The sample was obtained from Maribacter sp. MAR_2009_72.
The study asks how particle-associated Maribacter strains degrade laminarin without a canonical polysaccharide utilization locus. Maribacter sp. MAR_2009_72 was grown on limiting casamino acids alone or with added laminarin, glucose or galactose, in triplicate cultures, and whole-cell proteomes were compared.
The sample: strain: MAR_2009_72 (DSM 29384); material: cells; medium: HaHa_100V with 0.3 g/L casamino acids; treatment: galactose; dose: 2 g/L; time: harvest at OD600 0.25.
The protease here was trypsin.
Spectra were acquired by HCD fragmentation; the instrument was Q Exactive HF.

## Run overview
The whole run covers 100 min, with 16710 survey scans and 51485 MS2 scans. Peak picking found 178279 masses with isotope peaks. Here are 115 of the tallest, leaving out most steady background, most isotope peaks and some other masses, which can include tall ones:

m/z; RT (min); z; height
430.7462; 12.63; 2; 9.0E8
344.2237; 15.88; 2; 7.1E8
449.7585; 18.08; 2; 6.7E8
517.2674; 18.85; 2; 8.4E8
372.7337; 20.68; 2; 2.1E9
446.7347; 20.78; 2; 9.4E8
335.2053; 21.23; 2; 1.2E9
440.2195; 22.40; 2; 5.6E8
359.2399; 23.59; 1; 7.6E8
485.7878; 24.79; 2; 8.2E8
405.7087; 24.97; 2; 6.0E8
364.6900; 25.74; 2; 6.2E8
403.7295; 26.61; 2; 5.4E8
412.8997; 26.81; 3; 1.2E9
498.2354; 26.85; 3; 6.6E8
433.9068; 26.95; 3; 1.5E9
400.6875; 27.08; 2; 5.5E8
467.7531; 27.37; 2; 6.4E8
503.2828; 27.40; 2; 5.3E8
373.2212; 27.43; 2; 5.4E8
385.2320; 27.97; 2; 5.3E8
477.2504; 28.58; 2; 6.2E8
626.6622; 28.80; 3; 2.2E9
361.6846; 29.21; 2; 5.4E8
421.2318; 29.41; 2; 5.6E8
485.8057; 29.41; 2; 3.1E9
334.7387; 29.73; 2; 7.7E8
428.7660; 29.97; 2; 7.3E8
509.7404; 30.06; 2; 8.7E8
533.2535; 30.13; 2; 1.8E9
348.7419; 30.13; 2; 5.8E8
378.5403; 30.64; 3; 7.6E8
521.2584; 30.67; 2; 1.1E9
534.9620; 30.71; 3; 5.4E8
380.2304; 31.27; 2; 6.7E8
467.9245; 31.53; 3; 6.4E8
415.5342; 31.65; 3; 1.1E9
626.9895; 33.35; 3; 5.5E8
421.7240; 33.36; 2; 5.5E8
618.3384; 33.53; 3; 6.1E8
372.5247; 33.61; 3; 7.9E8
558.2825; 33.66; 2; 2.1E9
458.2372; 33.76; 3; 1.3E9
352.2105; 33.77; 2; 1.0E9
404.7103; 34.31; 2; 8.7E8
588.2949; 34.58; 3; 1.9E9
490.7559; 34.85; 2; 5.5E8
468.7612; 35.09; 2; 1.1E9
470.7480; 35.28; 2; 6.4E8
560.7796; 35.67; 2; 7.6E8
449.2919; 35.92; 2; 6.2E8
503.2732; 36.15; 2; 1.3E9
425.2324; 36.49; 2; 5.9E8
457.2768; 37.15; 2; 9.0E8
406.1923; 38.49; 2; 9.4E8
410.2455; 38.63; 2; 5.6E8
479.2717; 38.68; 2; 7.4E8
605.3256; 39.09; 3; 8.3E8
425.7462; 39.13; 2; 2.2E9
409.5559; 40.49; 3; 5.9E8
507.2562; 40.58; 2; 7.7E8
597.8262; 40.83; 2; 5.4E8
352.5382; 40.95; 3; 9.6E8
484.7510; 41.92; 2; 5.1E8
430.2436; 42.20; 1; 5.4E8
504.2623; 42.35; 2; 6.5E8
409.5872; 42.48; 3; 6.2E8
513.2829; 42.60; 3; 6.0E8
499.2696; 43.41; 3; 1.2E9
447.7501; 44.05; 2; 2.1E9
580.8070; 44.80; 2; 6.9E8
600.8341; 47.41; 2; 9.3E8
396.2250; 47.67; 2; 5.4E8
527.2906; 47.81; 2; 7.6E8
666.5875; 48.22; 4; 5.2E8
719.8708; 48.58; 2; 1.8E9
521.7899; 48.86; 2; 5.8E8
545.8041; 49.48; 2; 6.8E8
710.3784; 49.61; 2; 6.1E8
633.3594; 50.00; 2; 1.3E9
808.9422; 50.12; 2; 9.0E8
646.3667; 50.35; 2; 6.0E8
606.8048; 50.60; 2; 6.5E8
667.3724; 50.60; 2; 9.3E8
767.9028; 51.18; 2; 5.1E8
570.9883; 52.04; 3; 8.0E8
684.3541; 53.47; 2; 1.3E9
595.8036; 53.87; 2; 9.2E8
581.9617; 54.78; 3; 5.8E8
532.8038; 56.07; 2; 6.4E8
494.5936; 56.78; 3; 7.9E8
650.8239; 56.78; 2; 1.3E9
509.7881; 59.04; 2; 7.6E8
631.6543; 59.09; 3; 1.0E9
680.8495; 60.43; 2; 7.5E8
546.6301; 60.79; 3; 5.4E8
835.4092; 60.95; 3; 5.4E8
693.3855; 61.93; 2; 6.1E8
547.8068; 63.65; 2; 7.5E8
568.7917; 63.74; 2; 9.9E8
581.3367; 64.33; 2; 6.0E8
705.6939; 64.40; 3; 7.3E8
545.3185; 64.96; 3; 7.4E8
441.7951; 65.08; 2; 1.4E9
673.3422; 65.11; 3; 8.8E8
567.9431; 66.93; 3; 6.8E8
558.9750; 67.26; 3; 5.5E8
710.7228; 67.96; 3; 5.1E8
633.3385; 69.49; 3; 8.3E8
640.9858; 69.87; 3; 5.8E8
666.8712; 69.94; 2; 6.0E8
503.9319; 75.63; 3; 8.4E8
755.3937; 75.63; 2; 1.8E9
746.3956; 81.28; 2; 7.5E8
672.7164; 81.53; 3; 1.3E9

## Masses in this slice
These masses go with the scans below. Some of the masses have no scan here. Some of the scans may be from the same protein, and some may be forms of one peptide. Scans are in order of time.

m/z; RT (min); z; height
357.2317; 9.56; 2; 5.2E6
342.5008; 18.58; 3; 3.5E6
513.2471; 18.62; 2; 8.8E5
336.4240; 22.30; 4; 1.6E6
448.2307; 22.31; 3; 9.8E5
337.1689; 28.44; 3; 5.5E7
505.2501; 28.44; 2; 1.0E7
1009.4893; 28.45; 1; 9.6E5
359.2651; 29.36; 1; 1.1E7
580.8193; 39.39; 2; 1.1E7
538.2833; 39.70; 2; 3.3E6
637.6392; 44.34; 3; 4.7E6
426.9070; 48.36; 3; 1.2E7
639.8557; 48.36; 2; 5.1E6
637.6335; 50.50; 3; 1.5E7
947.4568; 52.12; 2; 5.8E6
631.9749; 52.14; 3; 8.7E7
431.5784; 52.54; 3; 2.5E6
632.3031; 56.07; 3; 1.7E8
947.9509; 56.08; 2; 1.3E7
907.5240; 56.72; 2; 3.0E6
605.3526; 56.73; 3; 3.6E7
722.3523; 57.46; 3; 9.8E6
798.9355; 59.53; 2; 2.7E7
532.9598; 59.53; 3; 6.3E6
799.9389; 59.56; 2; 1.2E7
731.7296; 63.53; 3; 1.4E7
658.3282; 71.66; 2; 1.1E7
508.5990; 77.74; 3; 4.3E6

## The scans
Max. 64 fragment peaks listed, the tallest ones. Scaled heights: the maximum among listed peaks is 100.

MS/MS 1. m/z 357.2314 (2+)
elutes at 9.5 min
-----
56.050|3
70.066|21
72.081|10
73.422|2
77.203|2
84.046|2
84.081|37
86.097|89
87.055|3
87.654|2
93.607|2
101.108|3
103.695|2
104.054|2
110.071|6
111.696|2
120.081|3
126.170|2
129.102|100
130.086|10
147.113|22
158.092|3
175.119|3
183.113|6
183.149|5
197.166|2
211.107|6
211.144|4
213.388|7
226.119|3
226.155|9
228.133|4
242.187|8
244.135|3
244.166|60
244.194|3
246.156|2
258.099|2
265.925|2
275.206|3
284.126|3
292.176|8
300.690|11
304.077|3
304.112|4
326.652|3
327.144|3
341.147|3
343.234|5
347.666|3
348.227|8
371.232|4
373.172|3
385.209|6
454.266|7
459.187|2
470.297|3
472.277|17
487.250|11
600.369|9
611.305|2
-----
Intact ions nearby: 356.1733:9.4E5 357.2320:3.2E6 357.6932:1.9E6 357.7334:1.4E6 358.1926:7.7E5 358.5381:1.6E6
Marked peaks: no ion series assigned
Top candidate: unidentified

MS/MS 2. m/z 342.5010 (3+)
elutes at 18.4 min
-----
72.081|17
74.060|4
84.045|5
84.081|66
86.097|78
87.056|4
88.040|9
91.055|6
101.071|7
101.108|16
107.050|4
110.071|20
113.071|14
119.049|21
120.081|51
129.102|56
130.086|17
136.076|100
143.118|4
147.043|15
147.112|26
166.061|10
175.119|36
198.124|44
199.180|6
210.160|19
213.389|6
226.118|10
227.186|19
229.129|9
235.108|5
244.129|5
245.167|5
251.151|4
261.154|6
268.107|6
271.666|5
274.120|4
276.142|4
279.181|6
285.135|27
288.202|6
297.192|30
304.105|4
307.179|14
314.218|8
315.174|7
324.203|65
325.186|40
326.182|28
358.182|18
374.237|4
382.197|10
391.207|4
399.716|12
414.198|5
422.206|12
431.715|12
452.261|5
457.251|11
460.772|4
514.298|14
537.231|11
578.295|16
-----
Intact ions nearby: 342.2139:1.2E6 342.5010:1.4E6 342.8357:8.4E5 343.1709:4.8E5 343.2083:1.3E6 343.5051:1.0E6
Marked peaks:
- y1, 147.112
- y1++, 74.060
- y2, 261.154
- y3, 374.237
- y5, 578.295
- y6++, 358.182
- y7++, 431.715
- y1-H2O, 129.102
- y1-NH3, 130.086
- y2-NH3, 244.129
- y5-CH4SO, 514.298
- y6-CH4SO++, 326.182
- y7-CH4SO++, 399.716
- Imm-K-NH3, 84.081
- Imm-L/I, 86.097
- Imm-N, 87.056
- Imm-K, 101.108
- Imm-H, 110.071
- Imm-F, 120.081
- Imm-Y, 136.076
Top candidate: YFHGM[+15.9949]LNK - confident
From: Glutamate-1-semialdehyde 2,1-aminomutase (hemL, A0ABY0TZA6, Maribacter dokdonensis)

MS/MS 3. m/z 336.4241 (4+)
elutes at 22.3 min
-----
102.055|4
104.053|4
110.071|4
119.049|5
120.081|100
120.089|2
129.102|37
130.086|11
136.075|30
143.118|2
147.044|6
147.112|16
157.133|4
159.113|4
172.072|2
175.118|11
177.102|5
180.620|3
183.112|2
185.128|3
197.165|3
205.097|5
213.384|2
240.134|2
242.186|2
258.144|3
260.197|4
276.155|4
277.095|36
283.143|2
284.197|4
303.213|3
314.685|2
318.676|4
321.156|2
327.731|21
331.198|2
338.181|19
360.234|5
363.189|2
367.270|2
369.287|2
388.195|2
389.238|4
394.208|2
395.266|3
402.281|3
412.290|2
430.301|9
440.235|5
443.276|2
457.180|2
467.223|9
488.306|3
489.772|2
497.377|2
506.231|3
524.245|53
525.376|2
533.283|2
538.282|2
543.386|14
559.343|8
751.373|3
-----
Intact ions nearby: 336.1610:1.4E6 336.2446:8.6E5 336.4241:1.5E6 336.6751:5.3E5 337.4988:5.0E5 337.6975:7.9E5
Marked peaks:
- y1, 175.118
- y2, 303.213
- y3, 360.234
- y3++, 180.620
- y5++, 318.676
- y6, 751.373
- y7++, 440.235
- y8++, 489.772
- y9++, 533.283
- Imm-E, 102.055
- Imm-F, 120.081
- Imm-Y, 136.075
Top candidate: YNSVKDFEGKR - confident
From: ATP phosphoribosyltransferase (hisG, A0A1H4RUM0, Maribacter dokdonensis)

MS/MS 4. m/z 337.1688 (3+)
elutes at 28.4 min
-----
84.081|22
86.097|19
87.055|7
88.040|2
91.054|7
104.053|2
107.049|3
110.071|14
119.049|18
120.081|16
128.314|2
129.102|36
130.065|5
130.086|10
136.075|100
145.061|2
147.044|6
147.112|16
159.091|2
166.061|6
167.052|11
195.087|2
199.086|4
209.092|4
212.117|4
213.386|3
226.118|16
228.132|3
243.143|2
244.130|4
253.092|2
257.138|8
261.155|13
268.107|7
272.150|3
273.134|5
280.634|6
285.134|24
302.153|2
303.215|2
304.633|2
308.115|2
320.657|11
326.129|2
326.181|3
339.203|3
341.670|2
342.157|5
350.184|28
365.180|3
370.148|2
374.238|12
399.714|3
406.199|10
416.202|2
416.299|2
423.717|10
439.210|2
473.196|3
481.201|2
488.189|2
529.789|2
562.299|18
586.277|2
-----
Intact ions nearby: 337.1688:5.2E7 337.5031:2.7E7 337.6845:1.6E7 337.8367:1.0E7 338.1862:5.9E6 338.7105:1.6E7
Compared with scan 2, the neutral mass is about 16.00 Da lighter. Shared peaks include scan 2's y1, y2 and y3. Moved by the same mass, divided by the ion's charge: scan 2's y5 to 562.299, y6++ to 350.184, y7++ to 423.717.
Marked peaks:
- y1, 147.112
- y2, 261.155
- y3, 374.238
- y5, 562.299
- y6++, 350.184
- y7++, 423.717
- y1-H2O, 129.102
- y1-NH3, 130.086
- y2-H2O, 243.143
- y2-NH3, 244.130
- y6-NH3++, 341.670
- int(HG), 195.087
- int(LN), 228.132
- int(FH-CO), 257.138
- int(FH), 285.134
- int(GML), 302.153
- int(HGM), 326.129
- int(FHG), 342.157
- int(HGML), 439.210
- int(FHGM), 473.196
- Imm-K-NH3, 84.081
- Imm-L/I, 86.097
- Imm-N, 87.055
- Imm-M, 104.053
- Imm-H, 110.071
- Imm-F, 120.081
- Imm-Y, 136.075
Top candidate: YFHGMLNK - confident
From: Glutamate-1-semialdehyde 2,1-aminomutase (hemL, A0ABY0TZA6, Maribacter dokdonensis)

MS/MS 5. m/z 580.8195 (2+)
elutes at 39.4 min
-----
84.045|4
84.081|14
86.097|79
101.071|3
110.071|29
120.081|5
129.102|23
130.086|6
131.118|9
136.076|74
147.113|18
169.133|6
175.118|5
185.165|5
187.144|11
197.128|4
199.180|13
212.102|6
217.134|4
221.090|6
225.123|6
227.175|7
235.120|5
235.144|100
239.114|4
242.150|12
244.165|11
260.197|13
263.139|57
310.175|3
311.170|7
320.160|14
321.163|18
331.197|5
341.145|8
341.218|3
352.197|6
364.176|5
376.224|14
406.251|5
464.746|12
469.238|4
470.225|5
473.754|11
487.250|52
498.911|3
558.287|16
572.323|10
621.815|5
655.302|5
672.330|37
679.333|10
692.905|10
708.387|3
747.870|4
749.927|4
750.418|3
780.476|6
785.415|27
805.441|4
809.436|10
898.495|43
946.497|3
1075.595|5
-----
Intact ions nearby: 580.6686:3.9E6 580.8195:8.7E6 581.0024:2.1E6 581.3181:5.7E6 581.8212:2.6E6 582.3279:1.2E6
Marked peaks:
- y1, 147.113
- y4, 487.250
- y5, 558.287
- y6, 672.330
- y7, 785.415
- y8, 898.495
- b2, 263.139
- b3, 376.224
- y1-H2O, 129.102
- y1-NH3, 130.086
- y4-H2O, 469.238
- y4-NH3, 470.225
- y6-NH3, 655.302
- a2, 235.144
- int(LL-CO), 199.180
- int(PN), 212.102
- int(LL), 227.175
- int(PNE), 341.145
- int(LLN), 341.218
- Imm-E-H2O, 84.045
- Imm-K-NH3, 84.081
- Imm-L/I, 86.097
- Imm-Y, 136.076
Top candidate: YVLLNAPNEK - confident
From: ATP phosphoribosyltransferase (hisG, A0A1H4RUM0, Maribacter dokdonensis)

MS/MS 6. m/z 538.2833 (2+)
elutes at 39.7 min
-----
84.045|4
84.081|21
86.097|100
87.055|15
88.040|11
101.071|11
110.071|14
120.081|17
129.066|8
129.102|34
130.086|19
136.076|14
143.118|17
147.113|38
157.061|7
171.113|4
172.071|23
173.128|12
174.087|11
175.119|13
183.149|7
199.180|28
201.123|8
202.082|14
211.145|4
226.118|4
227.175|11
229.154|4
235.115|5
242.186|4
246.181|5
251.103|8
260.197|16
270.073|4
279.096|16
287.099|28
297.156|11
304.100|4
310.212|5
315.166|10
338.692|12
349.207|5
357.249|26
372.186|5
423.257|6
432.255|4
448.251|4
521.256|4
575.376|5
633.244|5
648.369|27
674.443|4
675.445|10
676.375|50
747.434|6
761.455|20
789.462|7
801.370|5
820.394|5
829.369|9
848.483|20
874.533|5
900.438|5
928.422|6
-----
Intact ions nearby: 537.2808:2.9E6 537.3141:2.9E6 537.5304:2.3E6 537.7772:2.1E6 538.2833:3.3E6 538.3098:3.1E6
Marked peaks:
- y1, 175.119
- y5, 676.375
- y5++, 338.692
- y6, 789.462
- b2, 172.071
- b3, 287.099
- b3-NH3, 270.073
- a1, 87.055
- Imm-Q-NH3, 84.045
- Imm-L/I, 86.097
- Imm-D, 88.040
- Imm-Q, 101.071
- Imm-Y, 136.076
Top candidate: NGDIPQYLR - probable
From: ATP phosphoribosyltransferase (hisG, A0A1H4RUM0, Maribacter dokdonensis)
Probable co-eluting peptide: NSILYQPIK/2 at m/z 538.31, with y1 147.113, b2 202.082, y2 260.197, b3 315.166, y3 357.249, y5 648.369, y6 761.455, y7 874.533

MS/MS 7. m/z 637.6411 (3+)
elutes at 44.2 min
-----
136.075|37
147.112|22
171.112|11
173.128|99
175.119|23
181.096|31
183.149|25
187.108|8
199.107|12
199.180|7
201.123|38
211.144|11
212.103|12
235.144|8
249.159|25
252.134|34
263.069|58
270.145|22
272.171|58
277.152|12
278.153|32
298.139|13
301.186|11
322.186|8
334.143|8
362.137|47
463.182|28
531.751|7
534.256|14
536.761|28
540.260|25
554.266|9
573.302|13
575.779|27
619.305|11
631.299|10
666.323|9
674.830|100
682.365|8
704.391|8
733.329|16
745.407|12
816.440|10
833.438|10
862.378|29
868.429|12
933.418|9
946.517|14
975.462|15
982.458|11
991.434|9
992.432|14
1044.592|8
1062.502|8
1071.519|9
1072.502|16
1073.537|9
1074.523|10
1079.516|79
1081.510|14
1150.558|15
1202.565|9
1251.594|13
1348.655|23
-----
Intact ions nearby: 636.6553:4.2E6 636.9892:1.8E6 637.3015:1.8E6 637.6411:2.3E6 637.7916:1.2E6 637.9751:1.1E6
Marked peaks:
- y1, 147.112
- y2, 278.153
- y4, 554.266
- y5, 682.365
- y7, 868.429
- y8, 982.458
- y9, 1079.516
- y9++, 540.260
- y10, 1150.558
- y10++, 575.779
- y11, 1251.594
- y12, 1348.655
- y12++, 674.830
- b2, 201.123
- b4, 463.182
- y9-NH3, 1062.502
- y9-NH3++, 531.751
- y12-NH3++, 666.323
- b11-H2O, 1081.510
- a2, 173.128
- precursor-H2O+++, 631.299
- int(PT-CO), 171.112
- int(PT-H2O), 181.096
- int(PT), 199.107
- int(PN), 212.103
- int(PTA-H2O), 252.134
- int(M[+15.9949]D), 263.069
- int(PTA), 270.145
- int(M[+15.9949]DV), 362.137
- int(EKFE), 534.256
Top candidate: SLM[+15.9949]DVPTAPNGEKFEMK with an M+1 precursor - confident

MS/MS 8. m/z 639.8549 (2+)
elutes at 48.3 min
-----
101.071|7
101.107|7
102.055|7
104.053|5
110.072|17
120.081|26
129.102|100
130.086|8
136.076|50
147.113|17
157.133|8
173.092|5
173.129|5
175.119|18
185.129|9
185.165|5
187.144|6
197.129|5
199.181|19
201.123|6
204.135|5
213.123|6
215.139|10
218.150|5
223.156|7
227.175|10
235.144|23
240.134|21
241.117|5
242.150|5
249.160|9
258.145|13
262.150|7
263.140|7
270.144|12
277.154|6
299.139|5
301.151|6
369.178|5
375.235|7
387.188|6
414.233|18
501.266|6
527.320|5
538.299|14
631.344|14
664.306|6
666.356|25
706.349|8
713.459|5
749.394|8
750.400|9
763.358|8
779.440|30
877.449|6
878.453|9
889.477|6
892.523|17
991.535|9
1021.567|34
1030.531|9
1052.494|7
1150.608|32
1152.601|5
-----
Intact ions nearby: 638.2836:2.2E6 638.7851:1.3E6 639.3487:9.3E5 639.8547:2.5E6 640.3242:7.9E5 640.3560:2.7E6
Marked peaks:
- y1, 175.119
- y2, 262.150
- y3, 375.235
- y4, 538.299
- y5, 666.356
- y6, 779.440
- y7, 892.523
- y8, 1021.567
- y9, 1150.608
- b2, 258.145
- b3, 387.188
- b2-H2O, 240.134
- b2-NH3, 241.117
- b3-H2O, 369.178
- a1, 101.107
- precursor-NH3++, 631.344
- Imm-Q, 101.071
- Imm-E, 102.055
- Imm-Y, 136.076
Top candidate: KEELLQYLSR - confident

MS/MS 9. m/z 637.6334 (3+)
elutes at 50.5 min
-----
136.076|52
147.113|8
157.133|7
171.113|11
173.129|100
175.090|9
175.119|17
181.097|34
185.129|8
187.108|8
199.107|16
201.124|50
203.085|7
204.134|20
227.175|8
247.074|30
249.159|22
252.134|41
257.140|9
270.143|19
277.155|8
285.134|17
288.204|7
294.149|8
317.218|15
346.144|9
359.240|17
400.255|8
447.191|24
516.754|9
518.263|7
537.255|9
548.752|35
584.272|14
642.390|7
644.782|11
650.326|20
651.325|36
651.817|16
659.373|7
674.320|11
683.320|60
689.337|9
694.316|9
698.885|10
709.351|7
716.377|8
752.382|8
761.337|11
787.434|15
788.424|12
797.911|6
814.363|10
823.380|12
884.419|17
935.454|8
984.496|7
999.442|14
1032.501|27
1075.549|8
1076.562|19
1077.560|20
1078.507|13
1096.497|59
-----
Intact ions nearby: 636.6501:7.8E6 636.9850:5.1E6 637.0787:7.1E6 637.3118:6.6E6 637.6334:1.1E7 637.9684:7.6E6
Marked peaks:
- y1, 147.113
- y2, 294.149
- y7, 884.419
- y8, 999.442
- y9, 1096.497
- y9++, 548.752
- y10++, 584.272
- y12++, 683.320
- b2, 201.124
- b4, 447.191
- y9-CH4SO, 1032.501
- y9-CH4SO++, 516.754
- y12-CH4SO++, 651.325
- y12-H2O++, 674.320
- a2, 173.129
- int(PTA-H2O), 252.134
- int(PTA), 270.143
- int(MDV), 346.144
Top candidate: SLMDVPTAPN[+0.9840]GEKFEM[+15.9949]K - confident

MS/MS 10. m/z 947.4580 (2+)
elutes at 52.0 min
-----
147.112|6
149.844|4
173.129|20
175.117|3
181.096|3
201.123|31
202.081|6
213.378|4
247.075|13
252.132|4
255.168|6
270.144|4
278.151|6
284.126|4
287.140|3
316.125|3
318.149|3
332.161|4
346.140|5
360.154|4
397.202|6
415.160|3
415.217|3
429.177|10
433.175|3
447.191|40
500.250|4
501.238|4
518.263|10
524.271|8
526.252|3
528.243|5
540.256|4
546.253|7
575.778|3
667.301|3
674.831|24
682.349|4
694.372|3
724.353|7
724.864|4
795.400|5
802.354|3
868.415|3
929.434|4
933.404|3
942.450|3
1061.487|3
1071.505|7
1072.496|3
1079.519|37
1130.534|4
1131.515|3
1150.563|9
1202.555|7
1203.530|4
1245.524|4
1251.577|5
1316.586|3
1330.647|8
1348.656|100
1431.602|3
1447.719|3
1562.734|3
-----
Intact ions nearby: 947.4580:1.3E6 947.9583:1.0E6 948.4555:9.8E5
Against scan 9, this peptide measures about 16.98 Da lighter. Shared peaks include scan 9's b2, b4 and y1. Shifted by that mass, divided by the ion's charge: that scan's y9 to 1079.519, y9++ to 540.256, y10++ to 575.778, y12++ to 674.831.
Marked peaks:
- y1, 147.112
- y2, 278.151
- y5, 682.349
- y7, 868.415
- y9, 1079.519
- y9++, 540.256
- y10, 1150.563
- y10++, 575.778
- y11, 1251.577
- y12, 1348.656
- y12++, 674.831
- y13, 1447.719
- y13++, 724.353
- y14, 1562.734
- b2, 201.123
- b3, 332.161
- b4, 447.191
- b5, 546.253
- y9-H2O, 1061.487
- y12-H2O, 1330.647
- b4-H2O, 429.177
- b5-H2O, 528.243
- a2, 173.129
- a5, 518.263
- int(MD), 247.075
- int(PTA-H2O), 252.132
- int(PTA), 270.144
- int(MDV), 346.140
- int(LMD), 360.154
Top candidate: SLMDVPTAPNGEKFEMK - confident

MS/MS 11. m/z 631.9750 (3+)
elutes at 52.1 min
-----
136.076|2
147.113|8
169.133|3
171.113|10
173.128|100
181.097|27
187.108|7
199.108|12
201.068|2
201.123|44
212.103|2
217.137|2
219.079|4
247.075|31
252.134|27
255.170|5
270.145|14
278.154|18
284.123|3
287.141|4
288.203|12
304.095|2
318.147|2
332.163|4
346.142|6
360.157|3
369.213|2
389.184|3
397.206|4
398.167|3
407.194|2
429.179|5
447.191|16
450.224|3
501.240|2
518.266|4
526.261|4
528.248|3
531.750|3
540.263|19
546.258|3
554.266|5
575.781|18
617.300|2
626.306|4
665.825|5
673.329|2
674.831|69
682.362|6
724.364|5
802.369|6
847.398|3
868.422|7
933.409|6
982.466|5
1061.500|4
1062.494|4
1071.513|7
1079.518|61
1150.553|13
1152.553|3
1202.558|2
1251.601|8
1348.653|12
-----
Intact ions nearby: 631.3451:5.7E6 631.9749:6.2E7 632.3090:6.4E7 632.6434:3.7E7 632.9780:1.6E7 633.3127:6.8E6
Same neutral mass as scan 10, in a different charge state and at about the same time. Recurring here: that scan's y9, y9++, y10, y10++, y11, y12, y12++ and y13++.
Marked peaks:
- y1, 147.113
- y2, 278.154
- y3, 407.194
- y4, 554.266
- y5, 682.362
- y7, 868.422
- y8, 982.466
- y9, 1079.518
- y9++, 540.263
- y10, 1150.553
- y10++, 575.781
- y11, 1251.601
- y11++, 626.306
- y12, 1348.653
- y12++, 674.831
- y13++, 724.364
- y15++, 847.398
- b2, 201.123
- b3, 332.163
- b4, 447.191
- b5, 546.258
- y3-H2O, 389.184
- y9-H2O, 1061.500
- y9-NH3, 1062.494
- y9-NH3++, 531.750
- y11-H2O++, 617.300
- y12-H2O++, 665.825
- b4-H2O, 429.179
- b5-H2O, 528.248
- a2, 173.128
- a5, 518.266
- int(PT-CO), 171.113
- int(PT-H2O), 181.097
- int(PT), 199.108
- int(PN), 212.103
- int(MD-CO), 219.079
- int(MD), 247.075
- int(PTA-H2O), 252.134
- int(PTA), 270.145
- int(MDV), 346.142
- int(LMD), 360.157
- int(VPTA), 369.213
- int(PNGE), 398.167
- int(PNGEK), 526.261
- int(PNGEKF), 673.329
Top candidate: SLMDVPTAPNGEKFEMK - confident

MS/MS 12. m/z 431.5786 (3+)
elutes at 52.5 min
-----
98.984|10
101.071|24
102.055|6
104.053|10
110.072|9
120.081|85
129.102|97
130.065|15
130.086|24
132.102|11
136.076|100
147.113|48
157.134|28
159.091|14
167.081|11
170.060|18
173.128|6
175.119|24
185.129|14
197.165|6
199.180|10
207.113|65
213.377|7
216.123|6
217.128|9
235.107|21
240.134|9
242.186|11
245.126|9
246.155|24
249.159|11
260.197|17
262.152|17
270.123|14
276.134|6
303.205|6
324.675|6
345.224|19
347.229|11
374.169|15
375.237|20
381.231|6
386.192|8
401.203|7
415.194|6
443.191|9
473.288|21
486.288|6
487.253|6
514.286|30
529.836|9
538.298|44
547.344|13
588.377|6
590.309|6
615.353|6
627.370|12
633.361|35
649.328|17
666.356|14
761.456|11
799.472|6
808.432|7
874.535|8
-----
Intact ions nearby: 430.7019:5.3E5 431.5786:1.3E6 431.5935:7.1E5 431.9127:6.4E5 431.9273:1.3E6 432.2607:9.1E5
Compared with scan 8, the neutral mass is about 14.02 Da heavier. The peaks in common include that scan's y1, y2, y3, y4 and y5. Moved by the same mass: scan 8's b3 to 401.203.
Marked peaks:
- y1, 175.119
- y2, 262.152
- y3, 375.237
- y4, 538.298
- y5, 666.356
- b3, 401.203
- b4, 514.286
- b5, 627.370
- y2-NH3, 245.126
- y5-NH3, 649.328
- y5-H2O++, 324.675
- b2-H2O, 240.134
- int(EE[+14.0157]L), 386.192
- Imm-Q, 101.071
- Imm-E, 102.055
- Imm-Y, 136.076
Top candidate: KEE[+14.0157]LLQYLSR - likely; or KE[+14.0157]ELLQYLSR - unlikely
The peaks do not settle the modification site.

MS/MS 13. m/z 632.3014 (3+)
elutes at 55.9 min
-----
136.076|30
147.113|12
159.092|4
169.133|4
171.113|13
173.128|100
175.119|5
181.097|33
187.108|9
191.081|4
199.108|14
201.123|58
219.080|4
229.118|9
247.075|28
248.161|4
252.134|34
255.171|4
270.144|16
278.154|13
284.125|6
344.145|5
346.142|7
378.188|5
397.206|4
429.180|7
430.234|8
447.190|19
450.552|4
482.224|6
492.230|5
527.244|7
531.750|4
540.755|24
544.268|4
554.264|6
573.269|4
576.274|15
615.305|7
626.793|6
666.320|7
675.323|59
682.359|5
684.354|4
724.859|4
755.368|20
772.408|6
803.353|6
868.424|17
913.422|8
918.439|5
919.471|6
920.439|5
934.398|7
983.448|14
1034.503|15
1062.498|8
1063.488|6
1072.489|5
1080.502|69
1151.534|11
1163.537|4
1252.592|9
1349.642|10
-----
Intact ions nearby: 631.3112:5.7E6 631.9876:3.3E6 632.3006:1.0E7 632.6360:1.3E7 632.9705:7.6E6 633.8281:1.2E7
Relative to scan 11, the neutral mass is about 0.98 Da heavier. Shared peaks include that scan's b2, b4, y1, y2, y4, y5 and y7. Shifted by that mass, divided by the ion's charge: that scan's y8 to 983.448, y9 to 1080.502, y9++ to 540.755, y10 to 1151.534, y10++ to 576.274.
Marked peaks:
- y1, 147.113
- y2, 278.154
- y4, 554.264
- y5, 682.359
- y7, 868.424
- y8, 983.448
- y8++, 492.230
- y9, 1080.502
- y9++, 540.755
- y10, 1151.534
- y10++, 576.274
- y11, 1252.592
- y11++, 626.793
- y12, 1349.642
- y12++, 675.323
- y13++, 724.859
- b2, 201.123
- b4, 447.190
- y9-H2O, 1062.498
- y9-H2O++, 531.750
- y12-H2O++, 666.320
- b4-H2O, 429.180
- a2, 173.128
- int(PT-CO), 171.113
- int(PT-H2O), 181.097
- int(PT), 199.108
- int(MD-CO), 219.080
- int(MD), 247.075
- int(PTA-H2O), 252.134
- int(PTA), 270.144
- int(APN[+0.9840]), 284.125
- int(MDV), 346.142
- int(PTAPN[+0.9840]), 482.224
- int(PN[+0.9840]GEK), 527.244
Top candidate: SLMDVPTAPN[+0.9840]GEKFEMK - confident

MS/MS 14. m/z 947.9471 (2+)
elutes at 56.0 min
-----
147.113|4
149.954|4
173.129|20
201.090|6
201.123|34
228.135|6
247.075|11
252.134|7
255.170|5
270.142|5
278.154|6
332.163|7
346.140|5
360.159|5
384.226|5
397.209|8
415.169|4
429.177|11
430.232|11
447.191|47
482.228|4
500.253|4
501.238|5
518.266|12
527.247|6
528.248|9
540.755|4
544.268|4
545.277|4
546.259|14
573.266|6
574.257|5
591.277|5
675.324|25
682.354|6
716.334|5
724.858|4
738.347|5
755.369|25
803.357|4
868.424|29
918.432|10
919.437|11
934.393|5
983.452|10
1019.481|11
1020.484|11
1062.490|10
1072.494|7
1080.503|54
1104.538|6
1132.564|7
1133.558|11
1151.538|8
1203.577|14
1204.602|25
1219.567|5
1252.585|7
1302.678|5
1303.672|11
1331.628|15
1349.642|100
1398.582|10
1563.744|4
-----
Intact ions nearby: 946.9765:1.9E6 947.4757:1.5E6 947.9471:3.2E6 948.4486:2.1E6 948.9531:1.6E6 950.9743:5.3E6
Same neutral mass as scan 13, in a different charge state and at about the same time. Shared peaks include that scan's y8, y9, y9++, y10, y11, y12, y12++ and y13++.
Marked peaks:
- y1, 147.113
- y2, 278.154
- y5, 682.354
- y7, 868.424
- y8, 983.452
- y9, 1080.503
- y9++, 540.755
- y10, 1151.538
- y11, 1252.585
- y12, 1349.642
- y12++, 675.324
- y13++, 724.858
- y14, 1563.744
- b2, 201.123
- b3, 332.163
- b4, 447.191
- b5, 546.259
- y9-H2O, 1062.490
- y12-H2O, 1331.628
- b4-H2O, 429.177
- b5-H2O, 528.248
- a2, 173.129
- a5, 518.266
- int(MD), 247.075
- int(LMD), 360.159
- int(PTAPN[+0.9840]), 482.228
- int(PN[+0.9840]GEK), 527.247
Top candidate: SLMDVPTAPN[+0.9840]GEKFEMK - confident

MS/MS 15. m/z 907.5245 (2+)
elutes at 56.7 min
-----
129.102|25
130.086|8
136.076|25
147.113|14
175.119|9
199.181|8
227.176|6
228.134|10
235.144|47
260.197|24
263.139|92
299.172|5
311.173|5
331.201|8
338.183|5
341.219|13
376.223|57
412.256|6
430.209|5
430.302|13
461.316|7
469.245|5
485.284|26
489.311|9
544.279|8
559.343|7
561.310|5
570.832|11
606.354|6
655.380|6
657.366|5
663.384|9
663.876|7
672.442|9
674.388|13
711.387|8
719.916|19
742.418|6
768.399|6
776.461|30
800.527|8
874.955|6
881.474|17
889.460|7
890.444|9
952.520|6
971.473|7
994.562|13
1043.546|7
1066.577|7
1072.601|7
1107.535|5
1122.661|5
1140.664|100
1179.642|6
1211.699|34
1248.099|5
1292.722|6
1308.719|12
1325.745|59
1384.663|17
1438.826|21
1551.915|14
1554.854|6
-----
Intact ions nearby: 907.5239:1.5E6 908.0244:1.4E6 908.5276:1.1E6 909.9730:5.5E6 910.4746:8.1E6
Against scan 5, the neutral mass is about 653.41 Da heavier. Shared peaks include that scan's b2, b3 and y1. Shifted by that mass: scan 5's y4 to 1140.664 (y10 here), y5 to 1211.699 (y11 here), y6 to 1325.745 (y12 here), y7 to 1438.826 (y13 here), y8 to 1551.915 (y14 here).
Marked peaks:
- y1, 147.113
- y2, 260.197
- y4, 430.302
- y5, 559.343
- y7, 800.527
- y10, 1140.664
- y10++, 570.832
- y11, 1211.699
- y11++, 606.354
- y12, 1325.745
- y13, 1438.826
- y13++, 719.916
- y14, 1551.915
- y14++, 776.461
- b2, 263.139
- b3, 376.223
- b4, 489.311
- b6, 674.388
- b14, 1554.854
- y1-H2O, 129.102
- y1-NH3, 130.086
- y10-H2O, 1122.661
- y12-NH3, 1308.719
- b6-NH3, 657.366
- a2, 235.144
- a4, 461.316
- int(LL-CO), 199.181
- int(LL), 227.176
- int(LN), 228.134
- int(LNA), 299.172
- int(LLN), 341.219
- int(LLNA), 412.256
- int(PNEK), 469.245
- Imm-Y, 136.076
Top candidate: YVLLNAPNEKLEGILK - confident
From: ATP phosphoribosyltransferase (hisG, A0A1H4RUM0, Maribacter dokdonensis)

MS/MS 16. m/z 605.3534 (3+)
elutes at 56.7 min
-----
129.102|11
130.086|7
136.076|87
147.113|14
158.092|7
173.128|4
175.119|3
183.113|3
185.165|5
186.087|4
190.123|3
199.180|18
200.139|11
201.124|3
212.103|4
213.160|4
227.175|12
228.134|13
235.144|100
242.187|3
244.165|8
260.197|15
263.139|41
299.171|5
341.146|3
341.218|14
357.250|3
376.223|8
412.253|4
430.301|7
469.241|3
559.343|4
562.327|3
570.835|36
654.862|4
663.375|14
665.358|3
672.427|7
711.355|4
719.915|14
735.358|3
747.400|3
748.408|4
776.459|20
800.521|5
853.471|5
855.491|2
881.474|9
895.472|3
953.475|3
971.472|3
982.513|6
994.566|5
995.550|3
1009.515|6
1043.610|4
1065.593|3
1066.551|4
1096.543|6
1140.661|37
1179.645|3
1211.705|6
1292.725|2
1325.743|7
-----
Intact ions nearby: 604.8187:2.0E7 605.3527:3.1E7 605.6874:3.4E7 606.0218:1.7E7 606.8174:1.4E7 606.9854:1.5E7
Same neutral mass as scan 15, at another charge and at about the same time. The peaks in common include that scan's y5, y7, y10, y10++, y11, y12, y13++ and y14++.
Marked peaks:
- y1, 147.113
- y2, 260.197
- y4, 430.301
- y5, 559.343
- y6, 672.427
- y7, 800.521
- y9, 1043.610
- y10, 1140.661
- y10++, 570.835
- y11, 1211.705
- y12, 1325.743
- y12++, 663.375
- y13++, 719.915
- y14++, 776.459
- b2, 263.139
- b3, 376.223
- y1-H2O, 129.102
- y1-NH3, 130.086
- y2-H2O, 242.187
- y10-NH3++, 562.327
- y12-NH3++, 654.862
- a2, 235.144
- int(NA-CO), 158.092
- int(VL-CO), 185.165
- int(NA), 186.087
- int(LL-CO), 199.180
- int(LN-CO), 200.139
- int(PN), 212.103
- int(VL), 213.160
- int(LL), 227.175
- int(LN), 228.134
- int(LNA), 299.171
- int(PNE), 341.146
- int(LLN), 341.218
- int(LLNA), 412.253
- int(PNEK), 469.241
- Imm-Y, 136.076
Top candidate: YVLLNAPNEKLEGILK - confident
From: ATP phosphoribosyltransferase (hisG, A0A1H4RUM0, Maribacter dokdonensis)

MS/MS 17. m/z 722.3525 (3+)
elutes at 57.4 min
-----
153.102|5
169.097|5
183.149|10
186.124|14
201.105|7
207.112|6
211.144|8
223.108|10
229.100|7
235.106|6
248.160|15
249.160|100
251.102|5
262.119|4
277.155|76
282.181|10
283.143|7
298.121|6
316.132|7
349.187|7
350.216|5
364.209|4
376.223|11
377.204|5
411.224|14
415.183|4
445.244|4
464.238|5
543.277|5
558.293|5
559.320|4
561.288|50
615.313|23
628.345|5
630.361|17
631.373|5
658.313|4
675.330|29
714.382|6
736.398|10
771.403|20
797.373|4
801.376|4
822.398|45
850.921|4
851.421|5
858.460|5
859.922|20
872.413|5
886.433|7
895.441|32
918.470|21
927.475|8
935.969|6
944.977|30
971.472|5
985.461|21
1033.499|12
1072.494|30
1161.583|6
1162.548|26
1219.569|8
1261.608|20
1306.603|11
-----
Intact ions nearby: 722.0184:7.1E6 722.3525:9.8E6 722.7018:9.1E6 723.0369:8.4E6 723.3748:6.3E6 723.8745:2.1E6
Marked peaks:
- y3, 377.204
- y4, 464.238
- y5, 561.288
- y6, 675.330
- y7, 822.398
- y8, 985.461
- y9, 1072.494
- y10, 1219.569
- y11, 1306.603
- b2, 186.124
- b3, 349.187
- b5, 559.320
- b6, 630.361
- b7++, 364.209
- b8, 858.460
- b15++, 850.921
- y5-H2O, 543.277
- y6-NH3, 658.313
- b2-NH3, 169.097
- b9-H2O, 927.475
- b11-H2O, 1161.583
- b11-NH3, 1162.548
- int(PIA), 282.181
- int(PMS-H2O), 298.121
- int(PMS), 316.132
- int(PSTE), 415.183
- int(YPIA), 445.244
- b15++ 13C, 851.421
Top candidate: GKYPIAPMSFSYFNPSTEK with an M+1 precursor - confident

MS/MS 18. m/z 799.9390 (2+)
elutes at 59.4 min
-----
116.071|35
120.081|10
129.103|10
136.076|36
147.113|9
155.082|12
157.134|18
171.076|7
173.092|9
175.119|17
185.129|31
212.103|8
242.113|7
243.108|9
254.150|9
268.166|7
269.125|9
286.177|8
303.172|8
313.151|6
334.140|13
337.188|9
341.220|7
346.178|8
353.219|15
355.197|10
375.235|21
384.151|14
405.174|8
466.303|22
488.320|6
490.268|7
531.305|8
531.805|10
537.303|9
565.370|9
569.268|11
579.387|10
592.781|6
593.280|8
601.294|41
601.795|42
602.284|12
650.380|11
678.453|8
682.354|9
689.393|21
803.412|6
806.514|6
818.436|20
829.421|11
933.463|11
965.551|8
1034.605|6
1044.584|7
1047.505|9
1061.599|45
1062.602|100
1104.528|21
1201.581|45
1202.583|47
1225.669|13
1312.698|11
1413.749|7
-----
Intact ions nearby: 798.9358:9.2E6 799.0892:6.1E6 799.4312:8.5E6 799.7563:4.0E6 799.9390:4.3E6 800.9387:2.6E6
Marked peaks:
- y1, 147.113
- y4, 537.303
- y9, 1061.599
- y9++, 531.305
- b2, 185.129
- b3, 286.177
- y1-H2O, 129.103
- b3-H2O, 268.166
- b4-H2O, 355.197
- a2, 157.134
- int(PNT), 313.151
- int(VLNY), 490.268
- Imm-Y, 136.076
- y9++ 13C, 531.805
- y9 13C, 1062.602
Top candidate: IATSYPNTVLNYLK with an M+2 precursor - probable
From: ATP phosphoribosyltransferase (hisG, A0A1H4RUM0, Maribacter dokdonensis)

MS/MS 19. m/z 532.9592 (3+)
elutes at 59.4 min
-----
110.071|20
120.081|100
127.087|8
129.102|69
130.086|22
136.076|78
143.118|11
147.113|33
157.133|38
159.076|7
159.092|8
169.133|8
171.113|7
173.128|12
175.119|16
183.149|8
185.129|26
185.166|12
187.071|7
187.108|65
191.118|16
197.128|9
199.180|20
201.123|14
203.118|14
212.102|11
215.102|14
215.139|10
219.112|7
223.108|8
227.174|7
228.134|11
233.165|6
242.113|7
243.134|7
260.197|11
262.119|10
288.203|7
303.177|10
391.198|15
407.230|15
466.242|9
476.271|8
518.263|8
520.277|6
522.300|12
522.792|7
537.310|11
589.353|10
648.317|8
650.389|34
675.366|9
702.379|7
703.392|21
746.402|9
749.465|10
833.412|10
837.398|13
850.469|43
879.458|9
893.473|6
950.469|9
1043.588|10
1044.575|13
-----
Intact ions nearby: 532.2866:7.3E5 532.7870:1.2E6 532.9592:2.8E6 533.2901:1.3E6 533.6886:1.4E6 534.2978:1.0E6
Marked peaks:
- y1, 147.113
- y2, 260.197
- y4, 537.310
- y5, 650.389
- y6, 749.465
- b2, 185.129
- y1-H2O, 129.102
- y1-NH3, 130.086
- y4-NH3, 520.277
- y9-H2O, 1043.588
- y9-NH3, 1044.575
- y9-H2O++, 522.300
- y9-NH3++, 522.792
- b5-H2O, 518.263
- a2, 157.133
- int(LNY), 391.198
- Imm-Y, 136.076
Top candidate: IATSYPNTVLNYLK - probable
From: ATP phosphoribosyltransferase (hisG, A0A1H4RUM0, Maribacter dokdonensis)

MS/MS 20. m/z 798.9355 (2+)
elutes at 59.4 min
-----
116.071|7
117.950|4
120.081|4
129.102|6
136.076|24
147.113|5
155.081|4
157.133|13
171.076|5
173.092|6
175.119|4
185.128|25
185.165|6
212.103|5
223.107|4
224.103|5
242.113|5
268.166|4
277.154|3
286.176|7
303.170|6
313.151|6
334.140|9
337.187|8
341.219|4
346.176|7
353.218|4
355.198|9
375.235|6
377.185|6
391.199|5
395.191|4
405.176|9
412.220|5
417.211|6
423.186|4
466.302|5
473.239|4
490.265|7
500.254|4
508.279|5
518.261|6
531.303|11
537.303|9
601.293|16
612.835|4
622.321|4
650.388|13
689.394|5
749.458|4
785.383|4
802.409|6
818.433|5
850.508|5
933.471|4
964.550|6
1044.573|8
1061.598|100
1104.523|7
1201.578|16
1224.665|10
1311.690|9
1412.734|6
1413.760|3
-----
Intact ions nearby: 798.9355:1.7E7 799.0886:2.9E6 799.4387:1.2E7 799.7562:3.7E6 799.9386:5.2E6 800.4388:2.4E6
The same neutral mass as scan 19, at another charge and at about the same time. The peaks in common include scan 19's b2, y1, y4, y5 and y6.
Marked peaks:
- y1, 147.113
- y4, 537.303
- y5, 650.388
- y6, 749.458
- y7, 850.508
- y8, 964.550
- y9, 1061.598
- y9++, 531.303
- y10, 1224.665
- y10++, 612.835
- y11, 1311.690
- y12, 1412.734
- b2, 185.128
- b3, 286.176
- y1-H2O, 129.102
- y9-NH3, 1044.573
- b3-H2O, 268.166
- b4-H2O, 355.198
- b5-H2O, 518.261
- a2, 157.133
- int(AT-H2O), 155.081
- int(AT), 173.092
- int(PN), 212.103
- int(YL), 277.154
- int(PNT), 313.151
- int(LNY), 391.199
- int(PNTV), 412.220
- int(ATSY), 423.186
- int(VLNY), 490.265
- Imm-Y, 136.076
Top candidate: IATSYPNTVLNYLK - confident
From: ATP phosphoribosyltransferase (hisG, A0A1H4RUM0, Maribacter dokdonensis)

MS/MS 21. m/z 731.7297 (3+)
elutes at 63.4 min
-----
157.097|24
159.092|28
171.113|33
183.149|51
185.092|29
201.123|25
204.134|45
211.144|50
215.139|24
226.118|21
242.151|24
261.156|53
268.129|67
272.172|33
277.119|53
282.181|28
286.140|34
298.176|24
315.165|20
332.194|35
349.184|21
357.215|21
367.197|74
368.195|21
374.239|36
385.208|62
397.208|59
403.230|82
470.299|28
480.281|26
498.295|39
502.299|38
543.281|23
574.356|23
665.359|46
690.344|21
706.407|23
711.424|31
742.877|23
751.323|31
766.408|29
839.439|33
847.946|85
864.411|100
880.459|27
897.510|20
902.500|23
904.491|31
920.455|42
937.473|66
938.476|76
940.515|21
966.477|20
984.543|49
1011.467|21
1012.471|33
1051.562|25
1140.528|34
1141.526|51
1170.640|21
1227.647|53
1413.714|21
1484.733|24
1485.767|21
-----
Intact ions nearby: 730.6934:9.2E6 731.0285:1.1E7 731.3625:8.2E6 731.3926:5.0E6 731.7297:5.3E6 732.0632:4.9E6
Marked peaks:
- y2, 261.156
- y3, 374.239
- y5, 574.356
- y8, 897.510
- y9, 984.543
- y11, 1227.647
- y13, 1413.714
- y14, 1484.733
- y14++, 742.877
- y16++, 847.946
- y17++, 904.491
- b2, 185.092
- b3, 286.140
- b4, 385.208
- b5, 498.295
- y3-NH3, 357.215
- y16-NH3++, 839.439
- b3-H2O, 268.129
- b4-H2O, 367.197
- b5-H2O, 480.281
- a2, 157.097
- a5, 470.299
- int(PLA), 282.181
- int(PTV), 298.176
- int(PLAD), 397.208
- Imm-W, 159.092
Top candidate: SPTVLPLADAGWSSVHTVINK with an M+1 precursor - confident
From: ATP phosphoribosyltransferase (hisG, A0A1H4RUM0, Maribacter dokdonensis)

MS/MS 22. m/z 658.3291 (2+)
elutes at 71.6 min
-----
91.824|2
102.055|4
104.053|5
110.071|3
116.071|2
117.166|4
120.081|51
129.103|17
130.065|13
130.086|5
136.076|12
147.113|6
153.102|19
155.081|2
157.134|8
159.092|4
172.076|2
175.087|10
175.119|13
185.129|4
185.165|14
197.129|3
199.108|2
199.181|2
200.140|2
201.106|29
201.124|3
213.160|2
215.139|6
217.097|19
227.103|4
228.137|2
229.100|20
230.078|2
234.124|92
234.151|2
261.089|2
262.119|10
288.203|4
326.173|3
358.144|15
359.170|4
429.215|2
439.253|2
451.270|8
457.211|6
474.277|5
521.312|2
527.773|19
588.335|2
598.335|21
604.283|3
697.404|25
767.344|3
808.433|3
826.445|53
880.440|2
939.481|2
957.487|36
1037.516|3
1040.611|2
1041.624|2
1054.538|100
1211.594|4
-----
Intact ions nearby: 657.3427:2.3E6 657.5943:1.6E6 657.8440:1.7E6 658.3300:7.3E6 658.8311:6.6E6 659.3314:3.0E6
Marked peaks:
- y1, 175.119
- y2, 288.203
- y3, 451.270
- y4, 598.335
- y5, 697.404
- y6, 826.445
- y7, 957.487
- y8, 1054.538
- y8++, 527.773
- b2, 262.119
- b3, 359.170
- y6-H2O, 808.433
- y7-H2O, 939.481
- y8-NH3, 1037.516
- a2, 234.124
- int(PM-CO), 201.106
- int(PM), 229.100
- int(ME), 261.089
- int(PME), 358.144
- int(PMEV), 457.211
- int(PMEVF), 604.283
- int(PMEVFY), 767.344
- Imm-E, 102.055
- Imm-M, 104.053
- Imm-F, 120.081
- Imm-Y, 136.076
Top candidate: NFPMEVFYLR - confident
From: ATP phosphoribosyltransferase (hisG, A0A1H4RUM0, Maribacter dokdonensis)

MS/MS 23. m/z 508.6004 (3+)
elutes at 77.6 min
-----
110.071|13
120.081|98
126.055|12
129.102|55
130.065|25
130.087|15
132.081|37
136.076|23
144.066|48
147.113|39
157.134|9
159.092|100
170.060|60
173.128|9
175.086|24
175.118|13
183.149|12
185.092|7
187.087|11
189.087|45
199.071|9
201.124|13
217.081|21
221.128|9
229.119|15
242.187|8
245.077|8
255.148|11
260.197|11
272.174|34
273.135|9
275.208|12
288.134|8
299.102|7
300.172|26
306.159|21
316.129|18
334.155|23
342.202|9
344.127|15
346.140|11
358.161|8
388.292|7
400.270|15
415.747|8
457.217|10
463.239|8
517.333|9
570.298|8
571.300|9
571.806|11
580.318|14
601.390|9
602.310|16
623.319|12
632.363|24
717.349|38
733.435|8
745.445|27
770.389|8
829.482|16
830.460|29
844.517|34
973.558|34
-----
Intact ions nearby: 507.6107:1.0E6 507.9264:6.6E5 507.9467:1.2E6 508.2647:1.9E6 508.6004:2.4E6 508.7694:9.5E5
Marked peaks:
- y1, 147.113
- y2, 275.208
- y3, 388.292
- y4, 517.333
- y5, 632.363
- y6, 745.445
- y7, 844.517
- y8, 973.558
- y9++, 580.318
- b2, 217.081
- y1-H2O, 129.102
- y1-NH3, 130.087
- y9-NH3++, 571.806
- b2-H2O, 199.071
- b3-H2O, 346.140
- a2, 189.087
- int(EVI), 342.202
- int(IDE), 358.161
- Imm-F, 120.081
- Imm-W, 159.092
Top candidate: DTFWEVIDELKK with an M+1 precursor - confident
From: ATP phosphoribosyltransferase (hisG, A0A1H4RUM0, Maribacter dokdonensis)

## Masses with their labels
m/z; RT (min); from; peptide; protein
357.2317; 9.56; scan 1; no label; -
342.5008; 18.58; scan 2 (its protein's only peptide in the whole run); YFHGM[+15.9949]LNK; hemL (rests on one peptide)
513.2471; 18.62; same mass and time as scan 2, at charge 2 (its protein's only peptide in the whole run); YFHGM[+15.9949]LNK; hemL (rests on one peptide)
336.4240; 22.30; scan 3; YNSVKDFEGKR; hisG
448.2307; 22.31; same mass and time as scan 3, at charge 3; YNSVKDFEGKR; hisG
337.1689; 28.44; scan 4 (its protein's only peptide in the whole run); YFHGMLNK; hemL (rests on one peptide)
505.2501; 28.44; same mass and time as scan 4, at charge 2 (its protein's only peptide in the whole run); YFHGMLNK; hemL (rests on one peptide)
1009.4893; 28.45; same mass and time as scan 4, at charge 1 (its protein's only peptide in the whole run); YFHGMLNK; hemL (rests on one peptide)
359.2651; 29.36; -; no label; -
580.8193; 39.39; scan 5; YVLLNAPNEK; hisG
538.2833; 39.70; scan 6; NGDIPQYLR; hisG
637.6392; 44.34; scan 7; SLM[+15.9949]DVPTAPNGEKFEMK with an M+1 precursor; -
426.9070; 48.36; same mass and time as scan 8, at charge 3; KEELLQYLSR; -
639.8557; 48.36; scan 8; KEELLQYLSR; -
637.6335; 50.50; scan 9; SLMDVPTAPN[+0.9840]GEKFEM[+15.9949]K; -
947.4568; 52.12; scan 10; SLMDVPTAPNGEKFEMK; -
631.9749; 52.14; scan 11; SLMDVPTAPNGEKFEMK; -
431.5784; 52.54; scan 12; KEE[+14.0157]LLQYLSR (site uncertain); -
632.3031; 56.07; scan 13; SLMDVPTAPN[+0.9840]GEKFEMK; -
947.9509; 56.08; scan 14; SLMDVPTAPN[+0.9840]GEKFEMK; -
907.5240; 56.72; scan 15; YVLLNAPNEKLEGILK; hisG
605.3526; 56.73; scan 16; YVLLNAPNEKLEGILK; hisG
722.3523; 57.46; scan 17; GKYPIAPMSFSYFNPSTEK with an M+1 precursor; -
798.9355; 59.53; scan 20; IATSYPNTVLNYLK; hisG
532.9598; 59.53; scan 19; IATSYPNTVLNYLK; hisG
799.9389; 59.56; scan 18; IATSYPNTVLNYLK with an M+2 precursor; hisG
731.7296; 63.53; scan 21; SPTVLPLADAGWSSVHTVINK with an M+1 precursor; hisG
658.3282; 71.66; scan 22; NFPMEVFYLR; hisG
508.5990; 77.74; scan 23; DTFWEVIDELKK with an M+1 precursor; hisG

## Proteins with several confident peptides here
- Scans 3, 5, 6, 15, 16, 18, 19, 20, 21, 22 and 23: 8 peptides of ATP phosphoribosyltransferase (hisG, A0A1H4RUM0, Maribacter dokdonensis). These scans cover residues 42-60, 104-128, 215-230 and 237-269 of its 285 residues.